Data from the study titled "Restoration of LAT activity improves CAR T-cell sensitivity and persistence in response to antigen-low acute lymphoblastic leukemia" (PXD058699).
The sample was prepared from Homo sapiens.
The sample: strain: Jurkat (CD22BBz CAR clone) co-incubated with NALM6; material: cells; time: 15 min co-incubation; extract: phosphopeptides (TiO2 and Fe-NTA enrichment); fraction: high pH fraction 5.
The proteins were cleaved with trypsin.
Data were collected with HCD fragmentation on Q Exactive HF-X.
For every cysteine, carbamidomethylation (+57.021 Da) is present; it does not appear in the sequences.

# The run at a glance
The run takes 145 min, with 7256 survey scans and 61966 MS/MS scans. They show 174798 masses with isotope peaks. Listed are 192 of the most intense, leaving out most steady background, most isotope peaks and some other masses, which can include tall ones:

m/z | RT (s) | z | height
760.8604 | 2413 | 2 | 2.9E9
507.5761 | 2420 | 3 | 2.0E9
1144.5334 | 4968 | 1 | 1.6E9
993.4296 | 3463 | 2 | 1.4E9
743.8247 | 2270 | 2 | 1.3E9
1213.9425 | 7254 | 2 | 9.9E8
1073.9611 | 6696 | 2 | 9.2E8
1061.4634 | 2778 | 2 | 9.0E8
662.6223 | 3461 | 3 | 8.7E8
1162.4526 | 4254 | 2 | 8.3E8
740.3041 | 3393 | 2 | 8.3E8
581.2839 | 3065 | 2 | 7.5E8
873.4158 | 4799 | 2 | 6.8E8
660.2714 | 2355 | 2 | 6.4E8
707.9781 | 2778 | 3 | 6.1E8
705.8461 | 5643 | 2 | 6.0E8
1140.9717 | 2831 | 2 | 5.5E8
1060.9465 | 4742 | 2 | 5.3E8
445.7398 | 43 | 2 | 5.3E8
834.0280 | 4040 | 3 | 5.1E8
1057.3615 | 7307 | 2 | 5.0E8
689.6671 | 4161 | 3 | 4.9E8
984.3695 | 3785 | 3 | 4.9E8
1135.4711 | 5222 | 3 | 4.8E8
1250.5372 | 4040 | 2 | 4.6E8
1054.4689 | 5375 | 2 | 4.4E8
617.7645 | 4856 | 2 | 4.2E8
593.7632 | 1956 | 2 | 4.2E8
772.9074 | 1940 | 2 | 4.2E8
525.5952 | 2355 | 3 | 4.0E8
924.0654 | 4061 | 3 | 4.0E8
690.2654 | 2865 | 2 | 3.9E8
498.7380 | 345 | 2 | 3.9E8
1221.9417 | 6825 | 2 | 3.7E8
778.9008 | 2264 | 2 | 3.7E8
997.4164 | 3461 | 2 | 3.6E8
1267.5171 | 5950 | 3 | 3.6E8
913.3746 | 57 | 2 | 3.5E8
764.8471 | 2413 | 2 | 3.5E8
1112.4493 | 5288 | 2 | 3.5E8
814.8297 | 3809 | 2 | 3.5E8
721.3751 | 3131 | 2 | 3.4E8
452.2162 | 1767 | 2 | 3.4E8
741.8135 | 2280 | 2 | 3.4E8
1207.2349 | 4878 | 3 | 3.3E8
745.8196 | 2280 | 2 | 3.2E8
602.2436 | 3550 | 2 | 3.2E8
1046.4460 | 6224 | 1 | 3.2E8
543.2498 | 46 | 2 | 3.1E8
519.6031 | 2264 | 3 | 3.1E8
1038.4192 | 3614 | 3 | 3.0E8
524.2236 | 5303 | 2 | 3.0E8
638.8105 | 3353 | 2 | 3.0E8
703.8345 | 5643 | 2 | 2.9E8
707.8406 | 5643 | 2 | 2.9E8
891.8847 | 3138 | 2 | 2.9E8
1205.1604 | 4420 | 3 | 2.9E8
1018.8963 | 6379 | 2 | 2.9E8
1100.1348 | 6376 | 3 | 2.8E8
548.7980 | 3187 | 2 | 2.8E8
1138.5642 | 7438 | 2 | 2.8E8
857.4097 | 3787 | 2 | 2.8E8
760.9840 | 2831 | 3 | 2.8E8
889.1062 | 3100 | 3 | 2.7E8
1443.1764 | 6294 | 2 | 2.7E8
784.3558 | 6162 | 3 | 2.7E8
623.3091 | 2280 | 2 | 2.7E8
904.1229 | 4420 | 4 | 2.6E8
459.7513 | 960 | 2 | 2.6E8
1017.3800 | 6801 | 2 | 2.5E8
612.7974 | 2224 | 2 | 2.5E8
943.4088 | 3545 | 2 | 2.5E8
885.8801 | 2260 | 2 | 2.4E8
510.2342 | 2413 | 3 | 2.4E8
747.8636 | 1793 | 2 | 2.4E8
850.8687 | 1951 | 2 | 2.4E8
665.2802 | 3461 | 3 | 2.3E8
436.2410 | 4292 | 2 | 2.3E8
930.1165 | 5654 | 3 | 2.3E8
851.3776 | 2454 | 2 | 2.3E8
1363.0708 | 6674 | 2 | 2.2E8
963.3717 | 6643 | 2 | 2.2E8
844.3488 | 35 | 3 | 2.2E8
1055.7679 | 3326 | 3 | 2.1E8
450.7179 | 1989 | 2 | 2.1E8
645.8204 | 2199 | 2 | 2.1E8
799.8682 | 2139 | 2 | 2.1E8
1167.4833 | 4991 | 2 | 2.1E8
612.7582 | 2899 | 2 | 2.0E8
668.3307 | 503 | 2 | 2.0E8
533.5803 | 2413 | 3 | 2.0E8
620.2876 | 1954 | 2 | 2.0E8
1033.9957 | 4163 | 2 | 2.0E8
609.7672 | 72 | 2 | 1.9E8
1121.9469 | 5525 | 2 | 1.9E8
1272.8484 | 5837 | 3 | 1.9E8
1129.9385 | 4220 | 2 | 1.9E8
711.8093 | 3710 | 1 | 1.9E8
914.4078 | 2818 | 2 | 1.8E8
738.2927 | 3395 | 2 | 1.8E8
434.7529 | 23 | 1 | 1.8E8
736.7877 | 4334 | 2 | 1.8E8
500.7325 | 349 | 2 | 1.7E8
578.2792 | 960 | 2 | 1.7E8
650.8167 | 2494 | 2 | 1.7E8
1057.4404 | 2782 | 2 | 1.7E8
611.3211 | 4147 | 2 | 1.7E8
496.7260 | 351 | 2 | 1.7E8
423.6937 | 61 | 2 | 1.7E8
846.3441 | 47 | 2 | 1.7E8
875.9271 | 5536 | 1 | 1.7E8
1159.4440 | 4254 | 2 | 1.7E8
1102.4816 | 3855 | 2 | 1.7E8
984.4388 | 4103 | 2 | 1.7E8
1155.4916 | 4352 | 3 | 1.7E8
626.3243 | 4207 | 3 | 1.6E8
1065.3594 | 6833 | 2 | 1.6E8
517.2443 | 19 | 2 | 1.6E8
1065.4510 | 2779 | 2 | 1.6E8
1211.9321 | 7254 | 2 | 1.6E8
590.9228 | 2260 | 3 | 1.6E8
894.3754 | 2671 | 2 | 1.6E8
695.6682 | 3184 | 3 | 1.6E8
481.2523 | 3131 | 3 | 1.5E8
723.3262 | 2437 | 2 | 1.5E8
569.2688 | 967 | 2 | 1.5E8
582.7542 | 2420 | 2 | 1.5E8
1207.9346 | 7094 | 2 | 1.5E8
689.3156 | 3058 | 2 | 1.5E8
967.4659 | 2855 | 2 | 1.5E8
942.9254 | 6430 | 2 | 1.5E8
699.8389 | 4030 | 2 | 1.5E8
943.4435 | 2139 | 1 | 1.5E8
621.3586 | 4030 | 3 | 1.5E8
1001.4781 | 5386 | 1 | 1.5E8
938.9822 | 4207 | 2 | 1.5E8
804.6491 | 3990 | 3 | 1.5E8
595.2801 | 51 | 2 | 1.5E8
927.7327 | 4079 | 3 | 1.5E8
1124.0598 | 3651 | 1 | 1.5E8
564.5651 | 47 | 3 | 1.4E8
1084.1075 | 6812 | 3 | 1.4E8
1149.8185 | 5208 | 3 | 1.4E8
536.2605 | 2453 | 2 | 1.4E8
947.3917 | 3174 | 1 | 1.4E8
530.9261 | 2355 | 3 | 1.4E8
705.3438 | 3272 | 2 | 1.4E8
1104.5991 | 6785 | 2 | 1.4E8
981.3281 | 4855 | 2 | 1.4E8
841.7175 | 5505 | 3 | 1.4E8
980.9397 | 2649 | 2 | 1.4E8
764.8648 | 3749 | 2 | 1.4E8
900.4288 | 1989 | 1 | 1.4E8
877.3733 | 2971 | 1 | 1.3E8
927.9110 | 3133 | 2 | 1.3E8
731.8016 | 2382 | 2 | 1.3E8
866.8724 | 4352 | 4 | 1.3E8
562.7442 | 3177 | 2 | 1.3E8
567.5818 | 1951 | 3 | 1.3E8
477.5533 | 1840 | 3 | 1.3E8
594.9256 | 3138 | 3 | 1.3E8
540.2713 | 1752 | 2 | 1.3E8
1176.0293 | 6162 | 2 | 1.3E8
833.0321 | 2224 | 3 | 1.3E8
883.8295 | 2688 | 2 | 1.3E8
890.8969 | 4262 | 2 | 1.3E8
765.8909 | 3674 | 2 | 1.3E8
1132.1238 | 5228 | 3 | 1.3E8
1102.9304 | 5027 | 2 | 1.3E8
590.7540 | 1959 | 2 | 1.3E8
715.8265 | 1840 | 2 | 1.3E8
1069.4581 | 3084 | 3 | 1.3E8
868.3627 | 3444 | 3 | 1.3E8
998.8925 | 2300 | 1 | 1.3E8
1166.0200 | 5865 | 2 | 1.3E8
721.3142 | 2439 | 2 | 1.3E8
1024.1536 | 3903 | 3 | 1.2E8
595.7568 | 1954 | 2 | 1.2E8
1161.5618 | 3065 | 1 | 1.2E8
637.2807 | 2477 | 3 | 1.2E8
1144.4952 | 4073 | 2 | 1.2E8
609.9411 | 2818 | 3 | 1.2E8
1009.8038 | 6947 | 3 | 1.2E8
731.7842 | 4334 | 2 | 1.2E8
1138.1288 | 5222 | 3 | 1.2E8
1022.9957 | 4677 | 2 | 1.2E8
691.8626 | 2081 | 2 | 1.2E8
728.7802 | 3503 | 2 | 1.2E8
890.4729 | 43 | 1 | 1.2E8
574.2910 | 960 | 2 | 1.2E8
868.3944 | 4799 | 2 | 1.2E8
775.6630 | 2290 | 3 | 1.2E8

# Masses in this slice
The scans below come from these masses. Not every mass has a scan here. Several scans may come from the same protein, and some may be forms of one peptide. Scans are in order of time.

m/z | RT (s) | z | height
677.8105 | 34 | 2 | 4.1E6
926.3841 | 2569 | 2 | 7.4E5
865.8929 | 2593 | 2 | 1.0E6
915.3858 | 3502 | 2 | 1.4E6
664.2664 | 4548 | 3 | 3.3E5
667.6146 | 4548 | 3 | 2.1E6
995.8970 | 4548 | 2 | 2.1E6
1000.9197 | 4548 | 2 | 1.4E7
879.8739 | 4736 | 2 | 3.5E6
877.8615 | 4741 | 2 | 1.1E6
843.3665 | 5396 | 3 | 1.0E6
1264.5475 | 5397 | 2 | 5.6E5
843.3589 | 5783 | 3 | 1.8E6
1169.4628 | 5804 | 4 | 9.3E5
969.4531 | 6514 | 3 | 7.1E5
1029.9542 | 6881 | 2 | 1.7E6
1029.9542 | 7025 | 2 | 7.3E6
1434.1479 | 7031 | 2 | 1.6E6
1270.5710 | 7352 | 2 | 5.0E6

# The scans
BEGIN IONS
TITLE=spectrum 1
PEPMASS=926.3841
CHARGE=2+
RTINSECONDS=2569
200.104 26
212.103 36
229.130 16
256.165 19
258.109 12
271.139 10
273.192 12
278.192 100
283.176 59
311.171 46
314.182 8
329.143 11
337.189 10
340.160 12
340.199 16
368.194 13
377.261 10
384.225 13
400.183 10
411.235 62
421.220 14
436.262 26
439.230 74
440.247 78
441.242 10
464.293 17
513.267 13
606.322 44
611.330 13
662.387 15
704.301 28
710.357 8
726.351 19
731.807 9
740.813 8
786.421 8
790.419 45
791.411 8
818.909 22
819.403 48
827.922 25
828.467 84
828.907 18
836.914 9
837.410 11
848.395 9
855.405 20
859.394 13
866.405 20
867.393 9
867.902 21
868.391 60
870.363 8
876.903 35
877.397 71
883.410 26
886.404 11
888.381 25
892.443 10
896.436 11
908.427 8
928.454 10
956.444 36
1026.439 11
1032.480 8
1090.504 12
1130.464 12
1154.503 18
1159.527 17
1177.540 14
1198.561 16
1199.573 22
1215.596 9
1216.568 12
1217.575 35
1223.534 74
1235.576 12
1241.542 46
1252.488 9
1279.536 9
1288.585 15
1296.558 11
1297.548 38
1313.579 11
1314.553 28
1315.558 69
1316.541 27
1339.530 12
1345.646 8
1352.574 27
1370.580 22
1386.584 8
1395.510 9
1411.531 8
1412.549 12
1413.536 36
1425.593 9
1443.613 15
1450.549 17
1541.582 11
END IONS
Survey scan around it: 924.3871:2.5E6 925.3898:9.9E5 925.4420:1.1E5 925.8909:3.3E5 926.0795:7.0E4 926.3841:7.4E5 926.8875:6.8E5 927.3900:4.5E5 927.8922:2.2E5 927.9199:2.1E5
Possible sequences:
#1 LAAQESS(+79.97)ETEDM(+15.99)SVPR(+6.02)	90%
Source protein: WASH complex subunit 2A (WASHC2A, Q641Q2)
Fragment assignments: 278.192 y(2), 877.397 precursor-H3PO4 2+, 1241.542 y(11)-H3PO4, 956.444 y(8), 1370.580 y(12)-H3PO4, 855.405 y(7), 726.351 y(6), 256.165 b(3), 1154.503 y(10)-H3PO4, 1450.549 y(12)-H2O, 464.293 y(4), 384.225 b(4), 513.267 b(5), 611.330 y(5), 1339.530 y(11), 377.261 y(3), 892.443 y(8)-CH4SO, 1252.488 y(10), 1411.531 b(13)-CH4SO

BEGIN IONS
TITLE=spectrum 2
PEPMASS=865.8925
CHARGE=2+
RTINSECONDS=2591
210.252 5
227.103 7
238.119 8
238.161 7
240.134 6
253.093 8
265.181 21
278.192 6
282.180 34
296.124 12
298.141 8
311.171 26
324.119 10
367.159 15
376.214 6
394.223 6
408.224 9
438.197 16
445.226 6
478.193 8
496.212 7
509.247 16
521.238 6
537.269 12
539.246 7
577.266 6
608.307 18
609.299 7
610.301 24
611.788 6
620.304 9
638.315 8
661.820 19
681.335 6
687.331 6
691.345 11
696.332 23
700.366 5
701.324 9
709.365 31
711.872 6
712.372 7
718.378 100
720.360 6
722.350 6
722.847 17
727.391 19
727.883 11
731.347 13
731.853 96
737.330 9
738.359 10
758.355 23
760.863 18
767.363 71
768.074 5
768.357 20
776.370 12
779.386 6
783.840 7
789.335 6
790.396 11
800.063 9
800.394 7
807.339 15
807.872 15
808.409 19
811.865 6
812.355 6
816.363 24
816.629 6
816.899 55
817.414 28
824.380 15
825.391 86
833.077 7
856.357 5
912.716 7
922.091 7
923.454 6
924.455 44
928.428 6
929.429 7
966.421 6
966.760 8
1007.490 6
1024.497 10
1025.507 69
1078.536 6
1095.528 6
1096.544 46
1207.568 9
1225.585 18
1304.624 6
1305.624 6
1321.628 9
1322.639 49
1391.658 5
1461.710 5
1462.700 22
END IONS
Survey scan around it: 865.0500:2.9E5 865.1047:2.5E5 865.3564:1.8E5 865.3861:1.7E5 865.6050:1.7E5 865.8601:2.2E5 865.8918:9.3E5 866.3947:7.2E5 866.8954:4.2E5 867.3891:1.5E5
Possible sequences:
#1 AVAS(+79.97)PEATVSQTDENK(+4.03)	99%
Source protein: WASH complex subunit 2A (WASHC2A, Q641Q2) (or a close relative)
Fragment assignments: 731.853 y(14)-H3PO4 2+, 825.391 y(7), 1025.507 y(9), 816.899 precursor-H3PO4 2+, 1322.639 y(12), 1096.544 y(10), 924.455 y(8), 311.171 b(4)-H3PO4, 610.301 y(5), 696.332 y(13)-H3PO4 2+, 1462.700 y(14)-H3PO4, 265.181 y(2), 661.820 y(12) 2+, 1225.585 y(11), 608.307 b(7)-H3PO4, 509.247 y(4), 537.269 b(6)-H3PO4, 738.359 y(6), 408.224 b(5)-H3PO4, 1207.568 y(11)-H2O, 298.141 internal PEA, 227.103 internal PE, 1007.490 y(9)-H2O, 394.223 y(3), 376.214 y(3)-H2O, 1305.624 y(12)-NH3, 1304.624 y(12)-H2O, 1078.536 y(10)-H2O, 1391.658 y(13)-H3PO4

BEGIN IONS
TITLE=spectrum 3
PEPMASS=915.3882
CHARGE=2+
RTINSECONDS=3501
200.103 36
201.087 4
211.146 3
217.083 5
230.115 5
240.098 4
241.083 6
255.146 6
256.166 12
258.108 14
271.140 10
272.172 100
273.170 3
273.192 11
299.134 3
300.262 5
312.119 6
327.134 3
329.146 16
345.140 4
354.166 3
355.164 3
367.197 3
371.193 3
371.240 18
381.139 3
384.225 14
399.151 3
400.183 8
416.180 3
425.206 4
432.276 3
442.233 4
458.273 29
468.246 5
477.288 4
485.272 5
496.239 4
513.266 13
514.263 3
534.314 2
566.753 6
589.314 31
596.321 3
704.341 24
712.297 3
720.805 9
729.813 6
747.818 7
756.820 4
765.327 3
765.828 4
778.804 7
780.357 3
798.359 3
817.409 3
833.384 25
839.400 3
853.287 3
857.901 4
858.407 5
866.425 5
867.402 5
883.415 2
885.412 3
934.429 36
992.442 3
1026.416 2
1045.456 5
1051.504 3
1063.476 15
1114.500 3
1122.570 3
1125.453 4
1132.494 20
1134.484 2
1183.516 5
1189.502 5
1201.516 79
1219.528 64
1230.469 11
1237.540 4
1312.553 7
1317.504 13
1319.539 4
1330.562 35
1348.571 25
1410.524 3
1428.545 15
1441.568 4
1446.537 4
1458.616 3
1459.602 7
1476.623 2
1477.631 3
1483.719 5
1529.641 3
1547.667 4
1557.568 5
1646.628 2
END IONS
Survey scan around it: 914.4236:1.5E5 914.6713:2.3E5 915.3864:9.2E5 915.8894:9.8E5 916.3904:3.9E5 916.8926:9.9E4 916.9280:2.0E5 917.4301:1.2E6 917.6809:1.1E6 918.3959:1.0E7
Compared with scan 1, the neutral mass is about 21.99 Da lighter. The peaks in common include that scan's b(3), b(4) and b(5). Moved by the same mass: that scan's y(10) to 1230.469.
Possible sequences:
#1 LAAQESS(+79.97)ETEDMSVPR	99%
Source protein: WASH complex subunit 2A (WASHC2A, Q641Q2)
Fragment assignments: 272.172 y(2), 1219.528 y(11)-H3PO4, 934.429 y(8), 200.103 internal AQ, 589.314 y(5), 458.273 y(4), 833.384 y(7), 1348.571 y(12)-H3PO4, 704.341 y(6), 1132.494 y(10)-H3PO4, 371.240 y(3), 329.146 internal AQE, 1063.476 y(9), 1428.545 y(12)-H2O, 258.108 internal QE, 384.225 b(4), 513.266 b(5), 1317.504 y(11), 256.166 b(3), 1230.469 y(10), 271.140 internal AAQ, 400.183 internal AAQE, 778.804 y(13)-H2O 2+, 255.146 y(2)-NH3, 566.753 y(10)-H3PO4 2+, 217.083 internal ES, 1045.456 y(9)-H2O, 485.272 a(5), 230.115 internal QE-CO, 1557.568 y(13)-NH3, 240.098 internal QE-H2O, 345.140 internal QES, 1446.537 y(12), 1547.667 y(14)-H3PO4, 496.239 b(5)-NH3, 367.197 b(4)-NH3, 1477.631 y(13)-H3PO4 iso1, 798.359 b(8)-H3PO4, 416.180 internal AQES, 1476.623 y(13)-H3PO4

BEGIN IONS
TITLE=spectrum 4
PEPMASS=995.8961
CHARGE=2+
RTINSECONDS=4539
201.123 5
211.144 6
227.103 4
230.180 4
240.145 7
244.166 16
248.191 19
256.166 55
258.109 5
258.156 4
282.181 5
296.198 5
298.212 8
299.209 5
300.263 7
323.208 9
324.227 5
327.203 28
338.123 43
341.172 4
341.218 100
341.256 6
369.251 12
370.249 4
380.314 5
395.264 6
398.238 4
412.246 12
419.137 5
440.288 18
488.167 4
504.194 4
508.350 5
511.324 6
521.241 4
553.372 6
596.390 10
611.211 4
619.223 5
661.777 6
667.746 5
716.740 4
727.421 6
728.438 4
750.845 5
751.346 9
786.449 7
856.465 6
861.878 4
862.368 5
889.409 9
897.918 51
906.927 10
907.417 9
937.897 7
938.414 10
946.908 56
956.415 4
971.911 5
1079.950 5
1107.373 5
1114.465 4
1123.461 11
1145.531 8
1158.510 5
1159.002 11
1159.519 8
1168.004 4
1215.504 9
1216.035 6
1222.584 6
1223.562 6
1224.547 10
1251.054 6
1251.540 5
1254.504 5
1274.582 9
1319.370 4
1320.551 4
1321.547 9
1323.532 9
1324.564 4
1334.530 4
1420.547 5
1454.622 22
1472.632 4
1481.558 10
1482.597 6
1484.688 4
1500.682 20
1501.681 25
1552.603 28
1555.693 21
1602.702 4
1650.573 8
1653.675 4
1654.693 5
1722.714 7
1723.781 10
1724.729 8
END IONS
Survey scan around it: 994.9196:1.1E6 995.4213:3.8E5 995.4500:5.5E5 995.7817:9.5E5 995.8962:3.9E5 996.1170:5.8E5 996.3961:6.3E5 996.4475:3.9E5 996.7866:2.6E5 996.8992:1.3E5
Possible sequences:
#1 RT(+79.97)PS(+79.97)DDEEDNLFAPPK	98%
Source protein: WASH complex subunit 2A (WASHC2A, Q641Q2) (or a close relative)
Fragment assignments: 341.218 y(3), 946.908 precursor-H3PO4 2+, 338.123 b(2), 1552.603 b(13)-H3PO4, 1555.693 y(14)-H3PO4, 244.166 y(2), 1481.558 b(12)-H3PO4, 1274.582 y(11), 323.208 y(3)-H2O, 1650.573 b(13), 240.145 b(2)-H3PO4, 786.449 y(7), 619.223 b(5)-H3PO4, 667.746 b(11)-H3PO4 2+, 1107.373 b(9)-H3PO4, 504.194 b(4)-H3PO4, 1653.675 y(14), 611.211 b(10)-H3PO4 2+, 1319.370 b(10), 716.740 b(11) 2+

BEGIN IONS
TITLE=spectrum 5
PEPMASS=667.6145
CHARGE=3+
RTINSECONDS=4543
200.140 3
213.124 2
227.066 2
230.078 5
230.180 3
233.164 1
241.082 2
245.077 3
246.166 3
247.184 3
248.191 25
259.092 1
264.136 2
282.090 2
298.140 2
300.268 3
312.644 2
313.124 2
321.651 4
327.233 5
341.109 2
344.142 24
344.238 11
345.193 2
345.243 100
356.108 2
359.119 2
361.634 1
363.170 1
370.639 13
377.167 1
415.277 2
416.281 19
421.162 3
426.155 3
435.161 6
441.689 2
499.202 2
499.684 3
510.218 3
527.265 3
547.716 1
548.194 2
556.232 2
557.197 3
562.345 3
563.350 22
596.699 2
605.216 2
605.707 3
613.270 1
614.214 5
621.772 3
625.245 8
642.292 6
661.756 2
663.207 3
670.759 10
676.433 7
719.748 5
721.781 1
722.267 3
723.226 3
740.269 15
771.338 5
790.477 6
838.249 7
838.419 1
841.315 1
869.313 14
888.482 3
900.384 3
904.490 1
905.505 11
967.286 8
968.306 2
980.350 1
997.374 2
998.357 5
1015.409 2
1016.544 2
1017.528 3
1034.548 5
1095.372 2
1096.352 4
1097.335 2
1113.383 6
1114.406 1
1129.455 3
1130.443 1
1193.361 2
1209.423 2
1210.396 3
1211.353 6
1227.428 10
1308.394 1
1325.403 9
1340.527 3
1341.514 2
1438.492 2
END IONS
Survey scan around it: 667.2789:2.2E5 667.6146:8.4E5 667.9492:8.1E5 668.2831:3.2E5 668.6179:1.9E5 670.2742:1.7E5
Possible sequences:
#1 R(+6.02)T(+79.97)PS(+79.97)DDEEDNLFAPPK(+4.03)	99%
Source protein: WASH complex subunit 2A (WASHC2A, Q641Q2) (or a close relative)
Fragment assignments: 345.243 y(3), 248.191 y(2), 344.142 b(2), 563.350 y(5), 416.281 y(4), 740.269 b(6)-H3PO4, 869.313 b(7)-H3PO4, 370.639 b(6)-H3PO4 2+, 905.505 y(8), 1227.428 b(10)-H3PO4, 670.759 b(11)-H3PO4 2+, 1325.403 b(10), 967.286 b(7), 625.245 b(5)-H3PO4, 676.433 y(6), 838.249 b(6), 790.477 y(7), 1211.353 b(9), 435.161 b(7)-H3PO4 2+, 1113.383 b(9)-H3PO4, 230.078 internal DN, 998.357 b(8)-H3PO4, 1034.548 y(9), 614.214 b(10)-H3PO4 2+, 719.748 b(11) 2+, 327.233 y(3)-H2O, 557.197 b(9)-H3PO4 2+, 245.077 internal DE, 230.180 y(2)-H2O, 246.166 b(2)-H3PO4, 888.482 y(8)-NH3, 499.684 b(8)-H3PO4 2+, 663.207 b(10) 2+, 1017.528 y(9)-NH3, 723.226 b(5), 510.218 b(4)-H3PO4, 341.109 internal EDN-H2O, 227.066 internal DE-H2O, 359.119 internal EDN, 241.082 internal EE-H2O, 1438.492 b(11), 313.124 b(5)-H3PO4 2+, 1193.361 b(9)-H2O, 1016.544 y(9)-H2O, 259.092 internal EE

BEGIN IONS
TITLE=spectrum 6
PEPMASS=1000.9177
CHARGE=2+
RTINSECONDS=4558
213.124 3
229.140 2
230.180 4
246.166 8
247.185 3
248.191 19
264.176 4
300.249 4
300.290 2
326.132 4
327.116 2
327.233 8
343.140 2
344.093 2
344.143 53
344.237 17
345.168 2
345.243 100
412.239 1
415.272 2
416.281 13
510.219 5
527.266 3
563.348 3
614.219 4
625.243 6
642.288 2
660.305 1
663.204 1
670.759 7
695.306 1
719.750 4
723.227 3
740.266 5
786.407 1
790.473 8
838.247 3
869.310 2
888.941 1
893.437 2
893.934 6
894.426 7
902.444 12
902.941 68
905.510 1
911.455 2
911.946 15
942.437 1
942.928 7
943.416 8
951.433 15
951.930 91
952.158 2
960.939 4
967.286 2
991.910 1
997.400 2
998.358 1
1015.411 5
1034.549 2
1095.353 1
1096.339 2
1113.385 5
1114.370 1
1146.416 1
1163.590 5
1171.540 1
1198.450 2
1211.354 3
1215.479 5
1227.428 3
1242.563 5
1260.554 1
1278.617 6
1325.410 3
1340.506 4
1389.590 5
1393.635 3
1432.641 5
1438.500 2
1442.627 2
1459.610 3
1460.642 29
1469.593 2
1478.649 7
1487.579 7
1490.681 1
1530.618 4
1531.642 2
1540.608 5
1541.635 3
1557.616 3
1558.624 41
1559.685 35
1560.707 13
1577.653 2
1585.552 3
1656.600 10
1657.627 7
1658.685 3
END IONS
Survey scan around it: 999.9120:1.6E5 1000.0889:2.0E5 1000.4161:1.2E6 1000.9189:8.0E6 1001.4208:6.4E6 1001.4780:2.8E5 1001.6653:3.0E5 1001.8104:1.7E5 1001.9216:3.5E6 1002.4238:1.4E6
Same neutral mass as scan 5, at another charge and at about the same time. Shared peaks include scan 5's b(11) 2+, y(2), y(3), y(4), y(5), y(7), y(8) and y(9).
Possible sequences:
#1 R(+6.02)T(+79.97)PS(+79.97)DDEEDNLFAPPK(+4.03)	99%
Source protein: WASH complex subunit 2A (WASHC2A, Q641Q2) (or a close relative)
Fragment assignments: 345.243 y(3), 951.930 precursor-H3PO4 2+, 344.143 b(2), 1558.624 b(13)-H3PO4, 248.191 y(2), 416.281 y(4), 1656.600 b(13), 327.233 y(3)-H2O, 246.166 b(2)-H3PO4, 790.473 y(7), 1487.579 b(12)-H3PO4, 670.759 b(11)-H3PO4 2+, 625.243 b(5)-H3PO4, 1278.617 y(11), 1113.385 b(9)-H3PO4, 1163.590 y(10), 510.219 b(4)-H3PO4, 740.266 b(6)-H3PO4, 719.750 b(11) 2+, 230.180 y(2)-H2O, 326.132 b(2)-H2O, 614.219 b(10)-H3PO4 2+, 1340.506 b(11)-H3PO4, 1393.635 y(12), 1585.552 b(12), 563.348 y(5), 1325.410 b(10), 838.247 b(6), 1227.428 b(10)-H3PO4, 1211.354 b(9), 723.227 b(5), 1034.549 y(9), 1438.500 b(11), 967.286 b(7), 1096.339 b(8), 327.116 b(2)-NH3, 869.310 b(7)-H3PO4, 663.204 b(10) 2+, 991.910 precursor-H2O 2+, 998.358 b(8)-H3PO4, 905.510 y(8)

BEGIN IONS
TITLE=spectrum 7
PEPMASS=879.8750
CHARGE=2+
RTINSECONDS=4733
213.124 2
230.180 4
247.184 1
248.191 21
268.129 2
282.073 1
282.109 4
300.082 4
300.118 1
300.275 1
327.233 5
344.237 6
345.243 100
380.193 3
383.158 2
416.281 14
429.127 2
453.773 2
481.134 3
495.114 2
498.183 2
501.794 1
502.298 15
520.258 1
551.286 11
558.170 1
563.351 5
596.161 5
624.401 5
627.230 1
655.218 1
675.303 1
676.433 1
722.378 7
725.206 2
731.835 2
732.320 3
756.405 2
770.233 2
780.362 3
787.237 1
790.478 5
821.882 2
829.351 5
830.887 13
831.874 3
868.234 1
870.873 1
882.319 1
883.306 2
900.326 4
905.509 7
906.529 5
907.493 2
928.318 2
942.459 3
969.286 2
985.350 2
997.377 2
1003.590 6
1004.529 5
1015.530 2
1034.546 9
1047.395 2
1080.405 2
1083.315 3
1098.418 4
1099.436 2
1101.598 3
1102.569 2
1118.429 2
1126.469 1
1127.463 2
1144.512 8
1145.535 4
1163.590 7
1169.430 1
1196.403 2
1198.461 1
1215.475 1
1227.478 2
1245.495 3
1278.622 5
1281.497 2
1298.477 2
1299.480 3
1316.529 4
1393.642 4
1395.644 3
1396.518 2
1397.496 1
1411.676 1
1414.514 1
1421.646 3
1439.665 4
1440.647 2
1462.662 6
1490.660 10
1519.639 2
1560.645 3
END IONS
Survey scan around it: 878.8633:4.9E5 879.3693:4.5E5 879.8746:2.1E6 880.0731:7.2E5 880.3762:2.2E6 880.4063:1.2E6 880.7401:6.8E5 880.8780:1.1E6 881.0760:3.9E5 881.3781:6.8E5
Against scan 6, this peptide measures about 242.09 Da lighter. Recurring here: scan 6's y(4), y(5), y(7), y(8), y(9), y(10), y(11) and y(12). Moved by the same mass: scan 6's b(5) to 481.134 (b(4) here), b(6) to 596.161 (b(5) here), b(7) to 725.206 (b(6) here), b(10) to 1083.315 (b(9) here), b(11) to 1196.403 (b(10) here).
Possible sequences:
#1 TPS(+79.97)DDEEDNLFAPPK(+4.03)	99%
Source protein: WASH complex subunit 2A (WASHC2A, Q641Q2) (or a close relative)
Fragment assignments: 345.243 y(3), 248.191 y(2), 416.281 y(4), 830.887 precursor-H3PO4 2+, 1034.546 y(9), 905.509 y(8), 1163.590 y(10), 1462.662 y(13)-H3PO4, 829.351 y(14) 2+, 790.478 y(7), 1278.622 y(11), 327.233 y(3)-H2O, 563.351 y(5), 596.161 b(5), 1098.418 b(10)-H3PO4, 1316.529 b(12)-H3PO4, 230.180 y(2)-H2O, 1393.642 y(12), 1083.315 b(9), 780.362 y(14)-H3PO4 2+, 481.134 b(4), 1560.645 y(13), 1245.495 b(11)-H3PO4, 985.350 b(9)-H3PO4, 383.158 b(4)-H3PO4, 1196.403 b(10), 498.183 b(5)-H3PO4, 725.206 b(6), 495.114 internal PS(+79.97)DD, 731.835 y(13)-H3PO4 2+, 268.129 b(3)-H3PO4, 870.873 precursor-H2O 2+, 676.433 y(6), 1397.496 b(12)-NH3, 1414.514 b(12), 627.230 b(6)-H3PO4

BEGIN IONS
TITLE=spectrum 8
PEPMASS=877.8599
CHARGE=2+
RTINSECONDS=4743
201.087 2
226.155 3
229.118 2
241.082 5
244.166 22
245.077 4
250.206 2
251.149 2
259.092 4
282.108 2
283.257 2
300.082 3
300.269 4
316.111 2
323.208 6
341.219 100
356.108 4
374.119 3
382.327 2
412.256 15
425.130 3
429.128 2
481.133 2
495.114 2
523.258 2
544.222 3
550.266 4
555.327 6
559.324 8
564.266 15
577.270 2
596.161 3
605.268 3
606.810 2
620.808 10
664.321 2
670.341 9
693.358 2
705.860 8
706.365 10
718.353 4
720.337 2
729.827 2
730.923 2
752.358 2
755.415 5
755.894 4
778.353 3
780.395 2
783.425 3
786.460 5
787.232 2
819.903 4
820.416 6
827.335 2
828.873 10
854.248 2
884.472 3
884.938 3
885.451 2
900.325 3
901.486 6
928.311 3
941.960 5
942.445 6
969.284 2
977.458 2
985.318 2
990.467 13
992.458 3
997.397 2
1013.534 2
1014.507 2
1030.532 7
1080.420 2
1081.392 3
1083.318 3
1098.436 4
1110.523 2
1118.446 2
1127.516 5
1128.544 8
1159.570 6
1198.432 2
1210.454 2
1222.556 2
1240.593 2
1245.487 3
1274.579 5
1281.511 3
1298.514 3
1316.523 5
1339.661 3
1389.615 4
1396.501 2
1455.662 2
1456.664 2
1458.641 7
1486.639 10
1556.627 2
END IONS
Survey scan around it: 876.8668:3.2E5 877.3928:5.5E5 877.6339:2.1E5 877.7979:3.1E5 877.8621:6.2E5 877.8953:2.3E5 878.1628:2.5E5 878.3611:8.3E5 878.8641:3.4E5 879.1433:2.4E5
Compared with scan 7, this peptide measures about 4.03 Da lighter. Recurring here: that scan's b(4), b(5) and b(9). Shifted by that mass: that scan's y(2) to 244.166, y(3) to 341.219, y(4) to 412.256, y(5) to 559.324, y(7) to 786.460.
Possible sequences:
#1 TPS(+79.97)DDEEDNLFAPPK	98%
Source protein: WASH complex subunit 2A (WASHC2A, Q641Q2) (or a close relative)
Fragment assignments: 341.219 y(3), 244.166 y(2), 412.256 y(4), 828.873 precursor-H3PO4 2+, 559.324 y(5), 1030.532 y(9), 1458.641 y(13)-H3PO4, 323.208 y(3)-H2O, 1159.570 y(10), 901.486 y(8), 241.082 internal EE-H2O, 786.460 y(7), 1316.523 b(12)-H3PO4, 1274.579 y(11), 1098.436 b(10)-H3PO4, 1389.615 y(12), 259.092 internal EE, 245.077 internal DE, 356.108 internal DEE-H2O, 1083.318 b(9), 374.119 internal DEE, 1245.487 b(11)-H3PO4, 778.353 y(14)-H3PO4 2+, 596.161 b(5), 226.155 y(2)-H2O, 729.827 y(13)-H3PO4 2+, 827.335 y(14) 2+, 969.284 b(8), 495.114 internal PS(+79.97)DD, 481.133 b(4), 1556.627 y(13), 854.248 b(7), 1396.501 b(12)-H2O

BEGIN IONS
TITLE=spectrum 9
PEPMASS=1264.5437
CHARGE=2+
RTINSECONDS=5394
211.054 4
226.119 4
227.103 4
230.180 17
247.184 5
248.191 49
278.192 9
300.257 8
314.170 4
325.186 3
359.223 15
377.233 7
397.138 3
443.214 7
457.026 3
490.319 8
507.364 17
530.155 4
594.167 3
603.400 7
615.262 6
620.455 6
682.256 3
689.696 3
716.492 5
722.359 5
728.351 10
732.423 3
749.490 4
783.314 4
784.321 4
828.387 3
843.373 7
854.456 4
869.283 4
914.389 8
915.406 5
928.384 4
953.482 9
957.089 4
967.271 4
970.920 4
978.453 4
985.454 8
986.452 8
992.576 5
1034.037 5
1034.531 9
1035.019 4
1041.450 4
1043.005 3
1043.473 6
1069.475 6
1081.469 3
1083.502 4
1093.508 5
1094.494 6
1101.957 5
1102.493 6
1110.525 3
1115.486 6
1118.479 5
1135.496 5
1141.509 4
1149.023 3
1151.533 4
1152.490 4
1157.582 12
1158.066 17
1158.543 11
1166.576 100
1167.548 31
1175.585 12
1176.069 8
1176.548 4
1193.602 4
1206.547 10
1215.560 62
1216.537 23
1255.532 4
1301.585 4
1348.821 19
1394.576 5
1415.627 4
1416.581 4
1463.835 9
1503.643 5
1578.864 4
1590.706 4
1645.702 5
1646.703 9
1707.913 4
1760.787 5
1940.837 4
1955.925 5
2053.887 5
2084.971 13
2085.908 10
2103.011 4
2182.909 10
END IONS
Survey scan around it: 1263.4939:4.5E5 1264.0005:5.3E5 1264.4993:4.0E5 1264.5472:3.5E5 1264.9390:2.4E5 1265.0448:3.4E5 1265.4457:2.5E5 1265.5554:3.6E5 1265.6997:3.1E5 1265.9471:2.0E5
Possible sequences:
#1 AGNS(+79.97)DS(+79.97)EEDDANGR(+6.02)VELILEPK(+4.03)	99%
Source protein: WASH complex subunit 2A (WASHC2A, Q641Q2) (or a close relative)
Fragment assignments: 1215.560 precursor-H3PO4 2+, 248.191 y(2), 1348.821 y(12), 230.180 y(2)-H2O, 359.223 y(3)-H2O, 2182.909 b(20)-H3PO4, 953.482 y(17)-H3PO4 2+, 1463.835 y(13), 490.319 y(4), 377.233 y(3), 603.400 y(5), 1094.494 y(19)-H3PO4 2+, 2053.887 b(19)-H3PO4, 716.492 y(6), 970.920 b(18)-H3PO4 2+, 1578.864 y(14), 1707.913 y(15), 854.456 y(15) 2+, 967.271 b(9)-H3PO4, 1151.533 y(20)-H3PO4 2+, 1255.532 precursor-H2O 2+, 732.423 y(13) 2+, 594.167 b(6)-H3PO4

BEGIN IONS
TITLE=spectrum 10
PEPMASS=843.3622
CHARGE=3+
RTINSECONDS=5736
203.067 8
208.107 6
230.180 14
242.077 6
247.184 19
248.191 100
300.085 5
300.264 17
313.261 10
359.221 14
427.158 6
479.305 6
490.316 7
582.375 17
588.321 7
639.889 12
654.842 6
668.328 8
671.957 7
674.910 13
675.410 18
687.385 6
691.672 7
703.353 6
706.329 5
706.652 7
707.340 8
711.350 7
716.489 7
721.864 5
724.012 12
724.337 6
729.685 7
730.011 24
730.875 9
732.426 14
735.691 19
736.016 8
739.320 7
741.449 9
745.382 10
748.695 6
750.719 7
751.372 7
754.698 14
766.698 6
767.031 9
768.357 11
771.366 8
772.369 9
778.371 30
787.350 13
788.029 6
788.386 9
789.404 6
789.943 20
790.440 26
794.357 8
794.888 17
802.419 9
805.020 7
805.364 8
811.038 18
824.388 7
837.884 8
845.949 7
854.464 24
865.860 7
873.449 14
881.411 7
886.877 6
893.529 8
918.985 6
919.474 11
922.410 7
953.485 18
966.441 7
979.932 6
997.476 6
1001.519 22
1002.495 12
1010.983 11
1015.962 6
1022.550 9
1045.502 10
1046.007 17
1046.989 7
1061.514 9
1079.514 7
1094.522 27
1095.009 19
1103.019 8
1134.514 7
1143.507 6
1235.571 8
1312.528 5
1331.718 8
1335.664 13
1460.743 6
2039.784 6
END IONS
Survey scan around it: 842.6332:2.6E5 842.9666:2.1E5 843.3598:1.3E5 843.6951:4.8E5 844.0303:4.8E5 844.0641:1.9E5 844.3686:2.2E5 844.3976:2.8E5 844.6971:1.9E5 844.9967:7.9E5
The same neutral mass as scan 9, in a different charge state, but 6 min later. The peaks in common include scan 9's y(2), y(4), y(6), y(13) 2+ and y(15) 2+.
Possible sequences:
#1 AGNS(+79.97)DS(+79.97)EEDDANGR(+6.02)VELILEPK(+4.03)	90%
Source protein: WASH complex subunit 2A (WASHC2A, Q641Q2) (or a close relative)
Fragment assignments: 248.191 y(2), 1094.522 y(19)-H3PO4 2+, 790.440 y(14) 2+ iso1, 854.464 y(15) 2+, 789.943 y(14) 2+, 675.410 y(12) 2+ iso1, 953.485 y(17)-H3PO4 2+, 582.375 y(10) 2+, 230.180 y(2)-H2O, 732.426 y(13) 2+, 359.221 y(3)-H2O, 674.910 y(12) 2+, 1002.495 y(17) 2+, 490.316 y(4), 716.489 y(6), 845.949 y(15)-NH3 2+, 1143.507 y(19) 2+, 427.158 b(5)-H3PO4, 918.985 y(16) 2+

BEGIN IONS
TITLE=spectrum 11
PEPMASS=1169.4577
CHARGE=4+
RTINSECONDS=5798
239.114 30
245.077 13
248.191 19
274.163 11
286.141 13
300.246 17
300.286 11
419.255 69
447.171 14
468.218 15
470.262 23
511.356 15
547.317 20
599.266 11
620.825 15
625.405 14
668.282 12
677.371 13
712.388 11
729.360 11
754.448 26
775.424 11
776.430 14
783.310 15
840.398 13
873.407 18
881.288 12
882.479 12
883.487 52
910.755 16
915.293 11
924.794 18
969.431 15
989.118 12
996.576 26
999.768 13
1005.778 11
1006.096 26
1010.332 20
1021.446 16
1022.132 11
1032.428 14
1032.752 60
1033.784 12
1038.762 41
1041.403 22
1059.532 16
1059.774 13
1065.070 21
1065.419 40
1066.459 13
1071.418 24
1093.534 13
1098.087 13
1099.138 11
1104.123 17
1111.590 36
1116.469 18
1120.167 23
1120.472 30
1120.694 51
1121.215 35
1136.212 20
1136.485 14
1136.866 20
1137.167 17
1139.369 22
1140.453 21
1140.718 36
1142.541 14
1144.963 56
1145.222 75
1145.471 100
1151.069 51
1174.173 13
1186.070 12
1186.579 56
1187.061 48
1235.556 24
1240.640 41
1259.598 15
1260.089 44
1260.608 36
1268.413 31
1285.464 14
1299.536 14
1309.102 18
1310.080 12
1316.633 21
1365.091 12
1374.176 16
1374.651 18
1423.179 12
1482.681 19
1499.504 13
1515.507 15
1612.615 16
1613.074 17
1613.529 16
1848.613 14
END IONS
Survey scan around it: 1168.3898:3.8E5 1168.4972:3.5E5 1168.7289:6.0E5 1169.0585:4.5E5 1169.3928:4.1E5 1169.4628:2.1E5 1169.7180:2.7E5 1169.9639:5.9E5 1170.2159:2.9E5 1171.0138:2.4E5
Possible sequences:
#1 HTTQMS(+79.97)DEEEDDDGCDLFADS(+79.97)EK(+4.03)EEEDIEDIEENTR(+6.02)PK(+4.03)	95%
Source protein: WASH complex subunit 2A (WASHC2A, Q641Q2) (or a close relative)
Fragment assignments: 1145.471 precursor-H3PO4 4+ iso2, 1145.222 precursor-H3PO4 4+ iso1, 1186.579 y(20)-H3PO4 2+, 1144.963 precursor-H3PO4 4+, 883.487 y(7), 1151.069 y(19)-H3PO4 2+, 1260.089 y(21)-H3PO4 2+, 1240.640 y(10), 1111.590 y(9), 1268.413 b(10), 239.114 b(2), 754.448 y(6), 996.576 y(8), 1235.556 y(20) 2+, 1139.369 b(9), 1041.403 b(9)-H3PO4, 1316.633 y(22)-H3PO4 2+, 1010.332 b(8), 1482.681 y(25)-H3PO4 2+, 248.191 y(2), 1309.102 y(21) 2+, 1374.176 y(23)-H3PO4 2+, 1021.446 y(25) 3+, 910.755 y(22) 3+, 511.356 y(4), 783.310 b(7)-H3PO4, 620.825 y(10) 2+, 468.218 b(4), 1515.507 b(13)-H3PO4, 625.405 y(5), 1285.464 b(11)-H3PO4, 1136.485 y(28) 3+, 1142.541 y(18) 2+, 1093.534 y(18)-H3PO4 2+, 677.371 y(11) 2+, 1059.774 y(26) 3+, 881.288 b(7), 668.282 b(6)-H3PO4, 599.266 b(5)

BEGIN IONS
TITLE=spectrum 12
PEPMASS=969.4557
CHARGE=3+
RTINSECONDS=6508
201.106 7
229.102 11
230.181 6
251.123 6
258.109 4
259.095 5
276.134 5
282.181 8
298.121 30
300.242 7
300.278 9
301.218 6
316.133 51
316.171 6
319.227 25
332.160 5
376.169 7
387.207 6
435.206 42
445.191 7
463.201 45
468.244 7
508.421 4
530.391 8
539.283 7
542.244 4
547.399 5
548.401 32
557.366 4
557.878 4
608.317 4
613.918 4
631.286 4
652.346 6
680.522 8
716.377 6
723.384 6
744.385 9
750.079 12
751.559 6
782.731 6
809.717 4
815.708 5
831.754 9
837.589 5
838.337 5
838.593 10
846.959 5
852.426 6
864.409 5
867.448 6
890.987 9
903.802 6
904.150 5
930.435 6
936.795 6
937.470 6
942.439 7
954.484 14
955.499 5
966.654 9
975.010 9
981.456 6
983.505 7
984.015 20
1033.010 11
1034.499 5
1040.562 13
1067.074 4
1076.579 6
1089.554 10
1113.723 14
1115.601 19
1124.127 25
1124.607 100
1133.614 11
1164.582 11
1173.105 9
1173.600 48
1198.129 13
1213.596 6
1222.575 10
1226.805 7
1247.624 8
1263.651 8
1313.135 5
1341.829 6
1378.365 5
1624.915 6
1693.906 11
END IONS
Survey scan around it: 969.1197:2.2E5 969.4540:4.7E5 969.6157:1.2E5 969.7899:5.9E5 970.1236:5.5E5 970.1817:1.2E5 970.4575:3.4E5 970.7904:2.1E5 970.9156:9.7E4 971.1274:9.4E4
Possible sequences:
#1 SPMFPALGEAS(+79.97)S(+79.97)DDDLFQSAK(+4.03)PK(+4.03)PAK(+4.03)	99%
Source protein: WASH complex subunit 2A (WASHC2A, Q641Q2) (or a close relative)
Fragment assignments: 316.133 b(3), 1173.600 y(22)-H3PO4 2+, 463.201 b(4), 435.206 a(4), 548.401 y(5), 298.121 b(3)-H2O, 319.227 y(3), 1113.723 y(10), 1033.010 y(19)-H3PO4 2+, 1222.575 y(22) 2+, 838.593 y(8), 1089.554 y(20)-H3PO4 2+, 966.654 y(9), 744.385 b(7), 680.522 y(6), 282.181 internal PAL, 1226.805 y(11), 376.169 internal PMF, 468.244 internal PALGE, 445.191 b(4)-H2O, 539.283 internal PALGEA, 936.795 precursor-H3PO4 3+, 751.559 y(7), 716.377 a(7), 1341.829 y(12), 1213.596 y(22)-H2O 2+, 930.435 b(9), 301.218 y(3)-H2O, 864.409 y(23) 3+, 258.109 internal GEA, 542.244 b(5)-H2O, 631.286 b(6), 557.366 y(10) 2+

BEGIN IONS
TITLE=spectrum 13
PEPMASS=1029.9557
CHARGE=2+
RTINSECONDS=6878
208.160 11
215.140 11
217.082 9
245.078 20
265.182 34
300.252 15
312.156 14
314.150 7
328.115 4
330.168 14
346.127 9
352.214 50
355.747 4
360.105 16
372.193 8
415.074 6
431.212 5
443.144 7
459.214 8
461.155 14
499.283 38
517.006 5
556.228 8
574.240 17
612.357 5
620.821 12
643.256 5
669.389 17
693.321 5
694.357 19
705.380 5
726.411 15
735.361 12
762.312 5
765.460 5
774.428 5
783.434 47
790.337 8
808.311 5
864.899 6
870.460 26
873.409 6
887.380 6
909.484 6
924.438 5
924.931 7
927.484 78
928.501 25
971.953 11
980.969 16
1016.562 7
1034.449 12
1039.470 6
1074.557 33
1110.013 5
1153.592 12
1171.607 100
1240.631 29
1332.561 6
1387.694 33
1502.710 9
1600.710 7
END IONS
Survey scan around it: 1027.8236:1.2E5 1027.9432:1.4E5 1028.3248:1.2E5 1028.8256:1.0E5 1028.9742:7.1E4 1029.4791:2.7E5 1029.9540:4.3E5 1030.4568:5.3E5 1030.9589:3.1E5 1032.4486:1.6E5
Possible sequences:
#1 LTDEDFS(+79.97)PFGSGGGLFSGGK(+4.03)	99%
Source protein: WASH complex subunit 2A (WASHC2A, Q641Q2) (or a close relative)
Fragment assignments: 1171.607 y(13), 927.484 y(11), 352.214 y(4), 783.434 y(9), 499.283 y(5), 265.182 y(3), 1387.694 y(15)-H3PO4, 1074.557 y(12), 1240.631 y(14)-H3PO4, 870.460 y(10), 245.078 internal DE, 694.357 y(15)-H3PO4 2+, 574.240 b(5), 669.389 y(7), 980.969 precursor-H3PO4 2+, 360.105 internal DED, 726.411 y(8), 461.155 internal TDED, 330.168 b(3), 312.156 b(3)-H2O, 620.821 y(14)-H3PO4 2+, 1153.592 y(13)-H2O, 1034.449 b(9)-H3PO4, 215.140 b(2), 208.160 y(2), 346.127 internal TDE, 217.082 internal TD, 556.228 b(5)-H2O, 459.214 b(4), 790.337 b(7)-H3PO4, 1600.710 y(16), 909.484 y(11)-H2O, 887.380 b(8)-H3PO4, 431.212 a(4), 328.115 internal TDE-H2O

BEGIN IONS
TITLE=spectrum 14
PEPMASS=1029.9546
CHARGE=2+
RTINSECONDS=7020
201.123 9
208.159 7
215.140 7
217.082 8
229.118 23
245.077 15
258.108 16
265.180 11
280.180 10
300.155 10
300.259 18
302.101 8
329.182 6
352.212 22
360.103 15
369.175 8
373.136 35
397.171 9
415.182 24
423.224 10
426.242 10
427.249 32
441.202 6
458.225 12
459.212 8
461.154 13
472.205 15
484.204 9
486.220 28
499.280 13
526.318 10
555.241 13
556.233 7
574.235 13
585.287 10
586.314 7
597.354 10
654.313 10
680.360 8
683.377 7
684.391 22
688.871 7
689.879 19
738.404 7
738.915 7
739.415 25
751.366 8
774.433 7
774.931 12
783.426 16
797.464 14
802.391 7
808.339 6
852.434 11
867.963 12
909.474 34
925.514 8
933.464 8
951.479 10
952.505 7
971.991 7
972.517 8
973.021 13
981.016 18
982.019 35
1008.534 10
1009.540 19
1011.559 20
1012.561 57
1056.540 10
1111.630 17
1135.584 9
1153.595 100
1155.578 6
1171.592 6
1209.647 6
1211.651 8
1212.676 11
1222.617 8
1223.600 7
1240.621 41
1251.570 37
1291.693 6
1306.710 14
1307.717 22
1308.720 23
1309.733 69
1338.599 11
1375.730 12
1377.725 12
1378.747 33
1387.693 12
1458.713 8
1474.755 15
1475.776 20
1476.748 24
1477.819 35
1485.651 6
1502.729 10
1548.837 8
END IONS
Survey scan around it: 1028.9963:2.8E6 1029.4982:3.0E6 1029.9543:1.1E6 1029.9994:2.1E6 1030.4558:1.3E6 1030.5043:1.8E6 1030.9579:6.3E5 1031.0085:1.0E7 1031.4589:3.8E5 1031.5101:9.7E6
Same precursor as scan 13, but 2 min later. A modification may sit on another residue here, which would move the fragments between the two sites. Recurring here: scan 13's b(2), b(4), b(5), y(2), y(3), y(4), y(5) and y(9).
Possible sequences:
#1 LTDEDFSPFGS(+79.97)GGGLFSGGK(+4.03)	99%
Source protein: WASH complex subunit 2A (WASHC2A, Q641Q2) (or a close relative)
Fragment assignments: 1153.595 y(13)-H3PO4, 1240.621 y(14)-H3PO4, 1251.570 y(13), 909.474 y(11)-H3PO4, 352.212 y(4), 783.426 y(9), 360.103 internal DED, 499.280 y(5), 574.235 b(5), 461.154 internal TDED, 1387.693 y(15)-H3PO4, 265.180 y(3), 1338.599 y(14), 1502.729 y(16)-H3PO4, 1056.540 y(12)-H3PO4, 459.212 b(4), 215.140 b(2), 208.159 y(2), 1485.651 y(15), 441.202 b(4)-H2O, 808.339 b(7)

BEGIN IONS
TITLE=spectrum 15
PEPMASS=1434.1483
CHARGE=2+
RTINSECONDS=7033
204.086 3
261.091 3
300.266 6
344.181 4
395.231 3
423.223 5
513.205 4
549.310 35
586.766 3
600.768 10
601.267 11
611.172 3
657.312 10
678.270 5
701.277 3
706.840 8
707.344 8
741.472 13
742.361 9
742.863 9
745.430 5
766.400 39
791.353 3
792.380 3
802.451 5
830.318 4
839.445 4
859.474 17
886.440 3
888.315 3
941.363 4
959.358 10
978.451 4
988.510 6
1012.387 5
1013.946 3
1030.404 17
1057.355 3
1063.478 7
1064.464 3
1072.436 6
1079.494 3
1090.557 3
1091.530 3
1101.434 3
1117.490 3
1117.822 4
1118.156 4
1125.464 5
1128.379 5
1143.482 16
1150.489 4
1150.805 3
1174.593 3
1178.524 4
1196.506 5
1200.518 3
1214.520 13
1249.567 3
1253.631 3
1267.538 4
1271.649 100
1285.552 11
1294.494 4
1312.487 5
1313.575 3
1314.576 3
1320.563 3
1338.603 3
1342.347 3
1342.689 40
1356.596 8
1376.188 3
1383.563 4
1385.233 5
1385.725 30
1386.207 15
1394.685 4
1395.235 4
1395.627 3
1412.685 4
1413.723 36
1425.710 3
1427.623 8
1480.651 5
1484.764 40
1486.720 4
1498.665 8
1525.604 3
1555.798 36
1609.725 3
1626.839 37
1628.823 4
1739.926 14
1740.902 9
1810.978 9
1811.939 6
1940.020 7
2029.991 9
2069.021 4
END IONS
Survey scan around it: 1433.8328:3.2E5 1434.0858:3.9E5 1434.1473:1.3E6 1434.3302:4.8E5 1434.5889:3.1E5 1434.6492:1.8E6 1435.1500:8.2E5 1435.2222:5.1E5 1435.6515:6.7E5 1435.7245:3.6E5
Possible sequences:
#1 AAS(+79.97)GEDSTEEALAAAAAPWEGGPVPGVDR(+6.02)	75%
#2 AASGEDS(+79.97)TEEALAAAAAPWEGGPVPGVDR(+6.02)	15%
#3 AASGEDST(+79.97)EEALAAAAAPWEGGPVPGVDR(+6.02)	5%
Source protein: WASH complex subunit 2A (WASHC2A, Q641Q2)
Fragment assignments, taking the likeliest candidate: 1271.649 y(12), 1342.689 y(13), 1484.764 y(15), 1626.839 y(17), 1555.798 y(16), 1413.723 y(14), 549.310 y(5), 1030.404 b(11)-H3PO4, 859.474 y(9), 1143.482 b(12)-H3PO4, 1739.926 y(18), 1214.520 b(13)-H3PO4, 1285.552 b(14)-H3PO4, 959.358 b(10)-H3PO4, 1810.978 y(19), 1498.665 b(17)-H3PO4, 1427.623 b(16)-H3PO4, 1356.596 b(15)-H3PO4, 1940.020 y(20), 988.510 y(10), 745.430 y(7), 1312.487 b(13), 802.451 y(8), 1128.379 b(11), 830.318 b(9)-H3PO4, 2069.021 y(21), 1294.494 b(13)-H2O, 701.277 b(8)-H3PO4, 1525.604 b(16), 395.231 y(3), 611.172 b(6), 1174.593 y(11), 1253.631 y(12)-H2O

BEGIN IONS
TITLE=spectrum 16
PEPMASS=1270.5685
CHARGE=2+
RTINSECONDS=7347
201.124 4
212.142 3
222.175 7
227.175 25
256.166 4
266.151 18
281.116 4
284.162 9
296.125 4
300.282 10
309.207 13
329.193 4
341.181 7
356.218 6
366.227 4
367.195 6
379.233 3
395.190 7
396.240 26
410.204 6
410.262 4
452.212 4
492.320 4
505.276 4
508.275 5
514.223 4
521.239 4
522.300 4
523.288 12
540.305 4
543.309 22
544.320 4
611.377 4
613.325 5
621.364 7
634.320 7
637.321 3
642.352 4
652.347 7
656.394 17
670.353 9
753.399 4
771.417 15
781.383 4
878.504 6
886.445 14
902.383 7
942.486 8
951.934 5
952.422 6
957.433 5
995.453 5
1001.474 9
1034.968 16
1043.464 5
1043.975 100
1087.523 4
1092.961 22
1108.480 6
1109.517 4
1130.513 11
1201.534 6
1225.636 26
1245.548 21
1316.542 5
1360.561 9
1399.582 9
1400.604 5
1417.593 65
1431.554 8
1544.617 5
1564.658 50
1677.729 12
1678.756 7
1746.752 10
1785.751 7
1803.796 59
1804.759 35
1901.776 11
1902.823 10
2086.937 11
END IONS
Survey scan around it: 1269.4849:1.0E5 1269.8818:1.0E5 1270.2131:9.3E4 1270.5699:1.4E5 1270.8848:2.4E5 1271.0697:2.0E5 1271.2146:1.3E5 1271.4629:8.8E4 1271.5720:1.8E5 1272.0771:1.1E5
Possible sequences:
#1 LLEPSVGS(+79.97)LFGDDEDDDLFSSAK(+4.03)	99%
Source protein: WASH complex subunit 2A (WASHC2A, Q641Q2) (or a close relative)
Fragment assignments: 1043.975 y(20)-H3PO4 2+, 1417.593 y(13), 1803.796 y(17)-H3PO4, 1564.658 y(14), 396.240 y(4), 227.175 b(2), 543.309 y(5), 1092.961 y(20) 2+, 1245.548 y(11), 266.151 internal PSV-H2O, 656.394 y(6), 771.417 y(7), 886.445 y(8), 309.207 y(3), 1677.729 y(15), 1130.513 y(10), 1901.776 y(17), 2086.937 y(20)-H3PO4, 1746.752 y(16)-H3PO4, 1001.474 y(9), 284.162 internal PSV, 1399.582 y(13)-H2O, 1360.561 y(12), 222.175 y(2), 621.364 b(6)-H2O, 341.181 internal PSVG, 356.218 b(3), 878.504 b(9)-H3PO4, 951.934 y(18)-H3PO4 2+, 995.453 y(19)-H3PO4 2+, 540.305 b(5)

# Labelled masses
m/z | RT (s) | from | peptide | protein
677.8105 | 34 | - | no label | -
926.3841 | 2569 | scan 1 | LAAQESS(+79.97)ETEDM(+15.99)SVPR(+6.02) | WASHC2A
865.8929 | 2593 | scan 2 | AVAS(+79.97)PEATVSQTDENK(+4.03) | WASHC2A (or a close relative)
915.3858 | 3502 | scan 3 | LAAQESS(+79.97)ETEDMSVPR | WASHC2A
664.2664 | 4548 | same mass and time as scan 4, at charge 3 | RT(+79.97)PS(+79.97)DDEEDNLFAPPK | WASHC2A (or a close relative)
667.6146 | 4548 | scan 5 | R(+6.02)T(+79.97)PS(+79.97)DDEEDNLFAPPK(+4.03) | WASHC2A (or a close relative)
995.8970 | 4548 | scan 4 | RT(+79.97)PS(+79.97)DDEEDNLFAPPK | WASHC2A (or a close relative)
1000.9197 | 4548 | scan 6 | R(+6.02)T(+79.97)PS(+79.97)DDEEDNLFAPPK(+4.03) | WASHC2A (or a close relative)
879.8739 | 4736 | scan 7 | TPS(+79.97)DDEEDNLFAPPK(+4.03) | WASHC2A (or a close relative)
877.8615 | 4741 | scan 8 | TPS(+79.97)DDEEDNLFAPPK | WASHC2A (or a close relative)
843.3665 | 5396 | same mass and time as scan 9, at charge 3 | AGNS(+79.97)DS(+79.97)EEDDANGR(+6.02)VELILEPK(+4.03) | WASHC2A (or a close relative)
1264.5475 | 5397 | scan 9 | AGNS(+79.97)DS(+79.97)EEDDANGR(+6.02)VELILEPK(+4.03) | WASHC2A (or a close relative)
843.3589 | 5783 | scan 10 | AGNS(+79.97)DS(+79.97)EEDDANGR(+6.02)VELILEPK(+4.03) | WASHC2A (or a close relative)
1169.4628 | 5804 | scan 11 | HTTQMS(+79.97)DEEEDDDGCDLFADS(+79.97)EK(+4.03)EEEDIEDIEENTR(+6.02)PK(+4.03) | WASHC2A (or a close relative)
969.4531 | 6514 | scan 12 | SPMFPALGEAS(+79.97)S(+79.97)DDDLFQSAK(+4.03)PK(+4.03)PAK(+4.03) | WASHC2A (or a close relative)
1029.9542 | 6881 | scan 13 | LTDEDFS(+79.97)PFGSGGGLFSGGK(+4.03) | WASHC2A (or a close relative)
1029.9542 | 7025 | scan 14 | LTDEDFSPFGS(+79.97)GGGLFSGGK(+4.03) | WASHC2A (or a close relative)
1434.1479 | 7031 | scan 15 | AAS(+79.97)GEDSTEEALAAAAAPWEGGPVPGVDR(+6.02) (site uncertain) | WASHC2A
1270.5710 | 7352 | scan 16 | LLEPSVGS(+79.97)LFGDDEDDDLFSSAK(+4.03) | WASHC2A (or a close relative)

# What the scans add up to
- Scans 1, 2, 3, 4, 5, 6, 7, 8, 9, 10, 11, 12, 13, 14, 15 and 16: 10 peptides of WASH complex subunit 2A (WASHC2A, Q641Q2). These scans cover residues 155-176, 245-282, 330-365, 495-510, 870-892, 1048-1063, 1085-1113 and 1169-1194 of its 1341 residues. 8 of the peptides could also come from a close relative.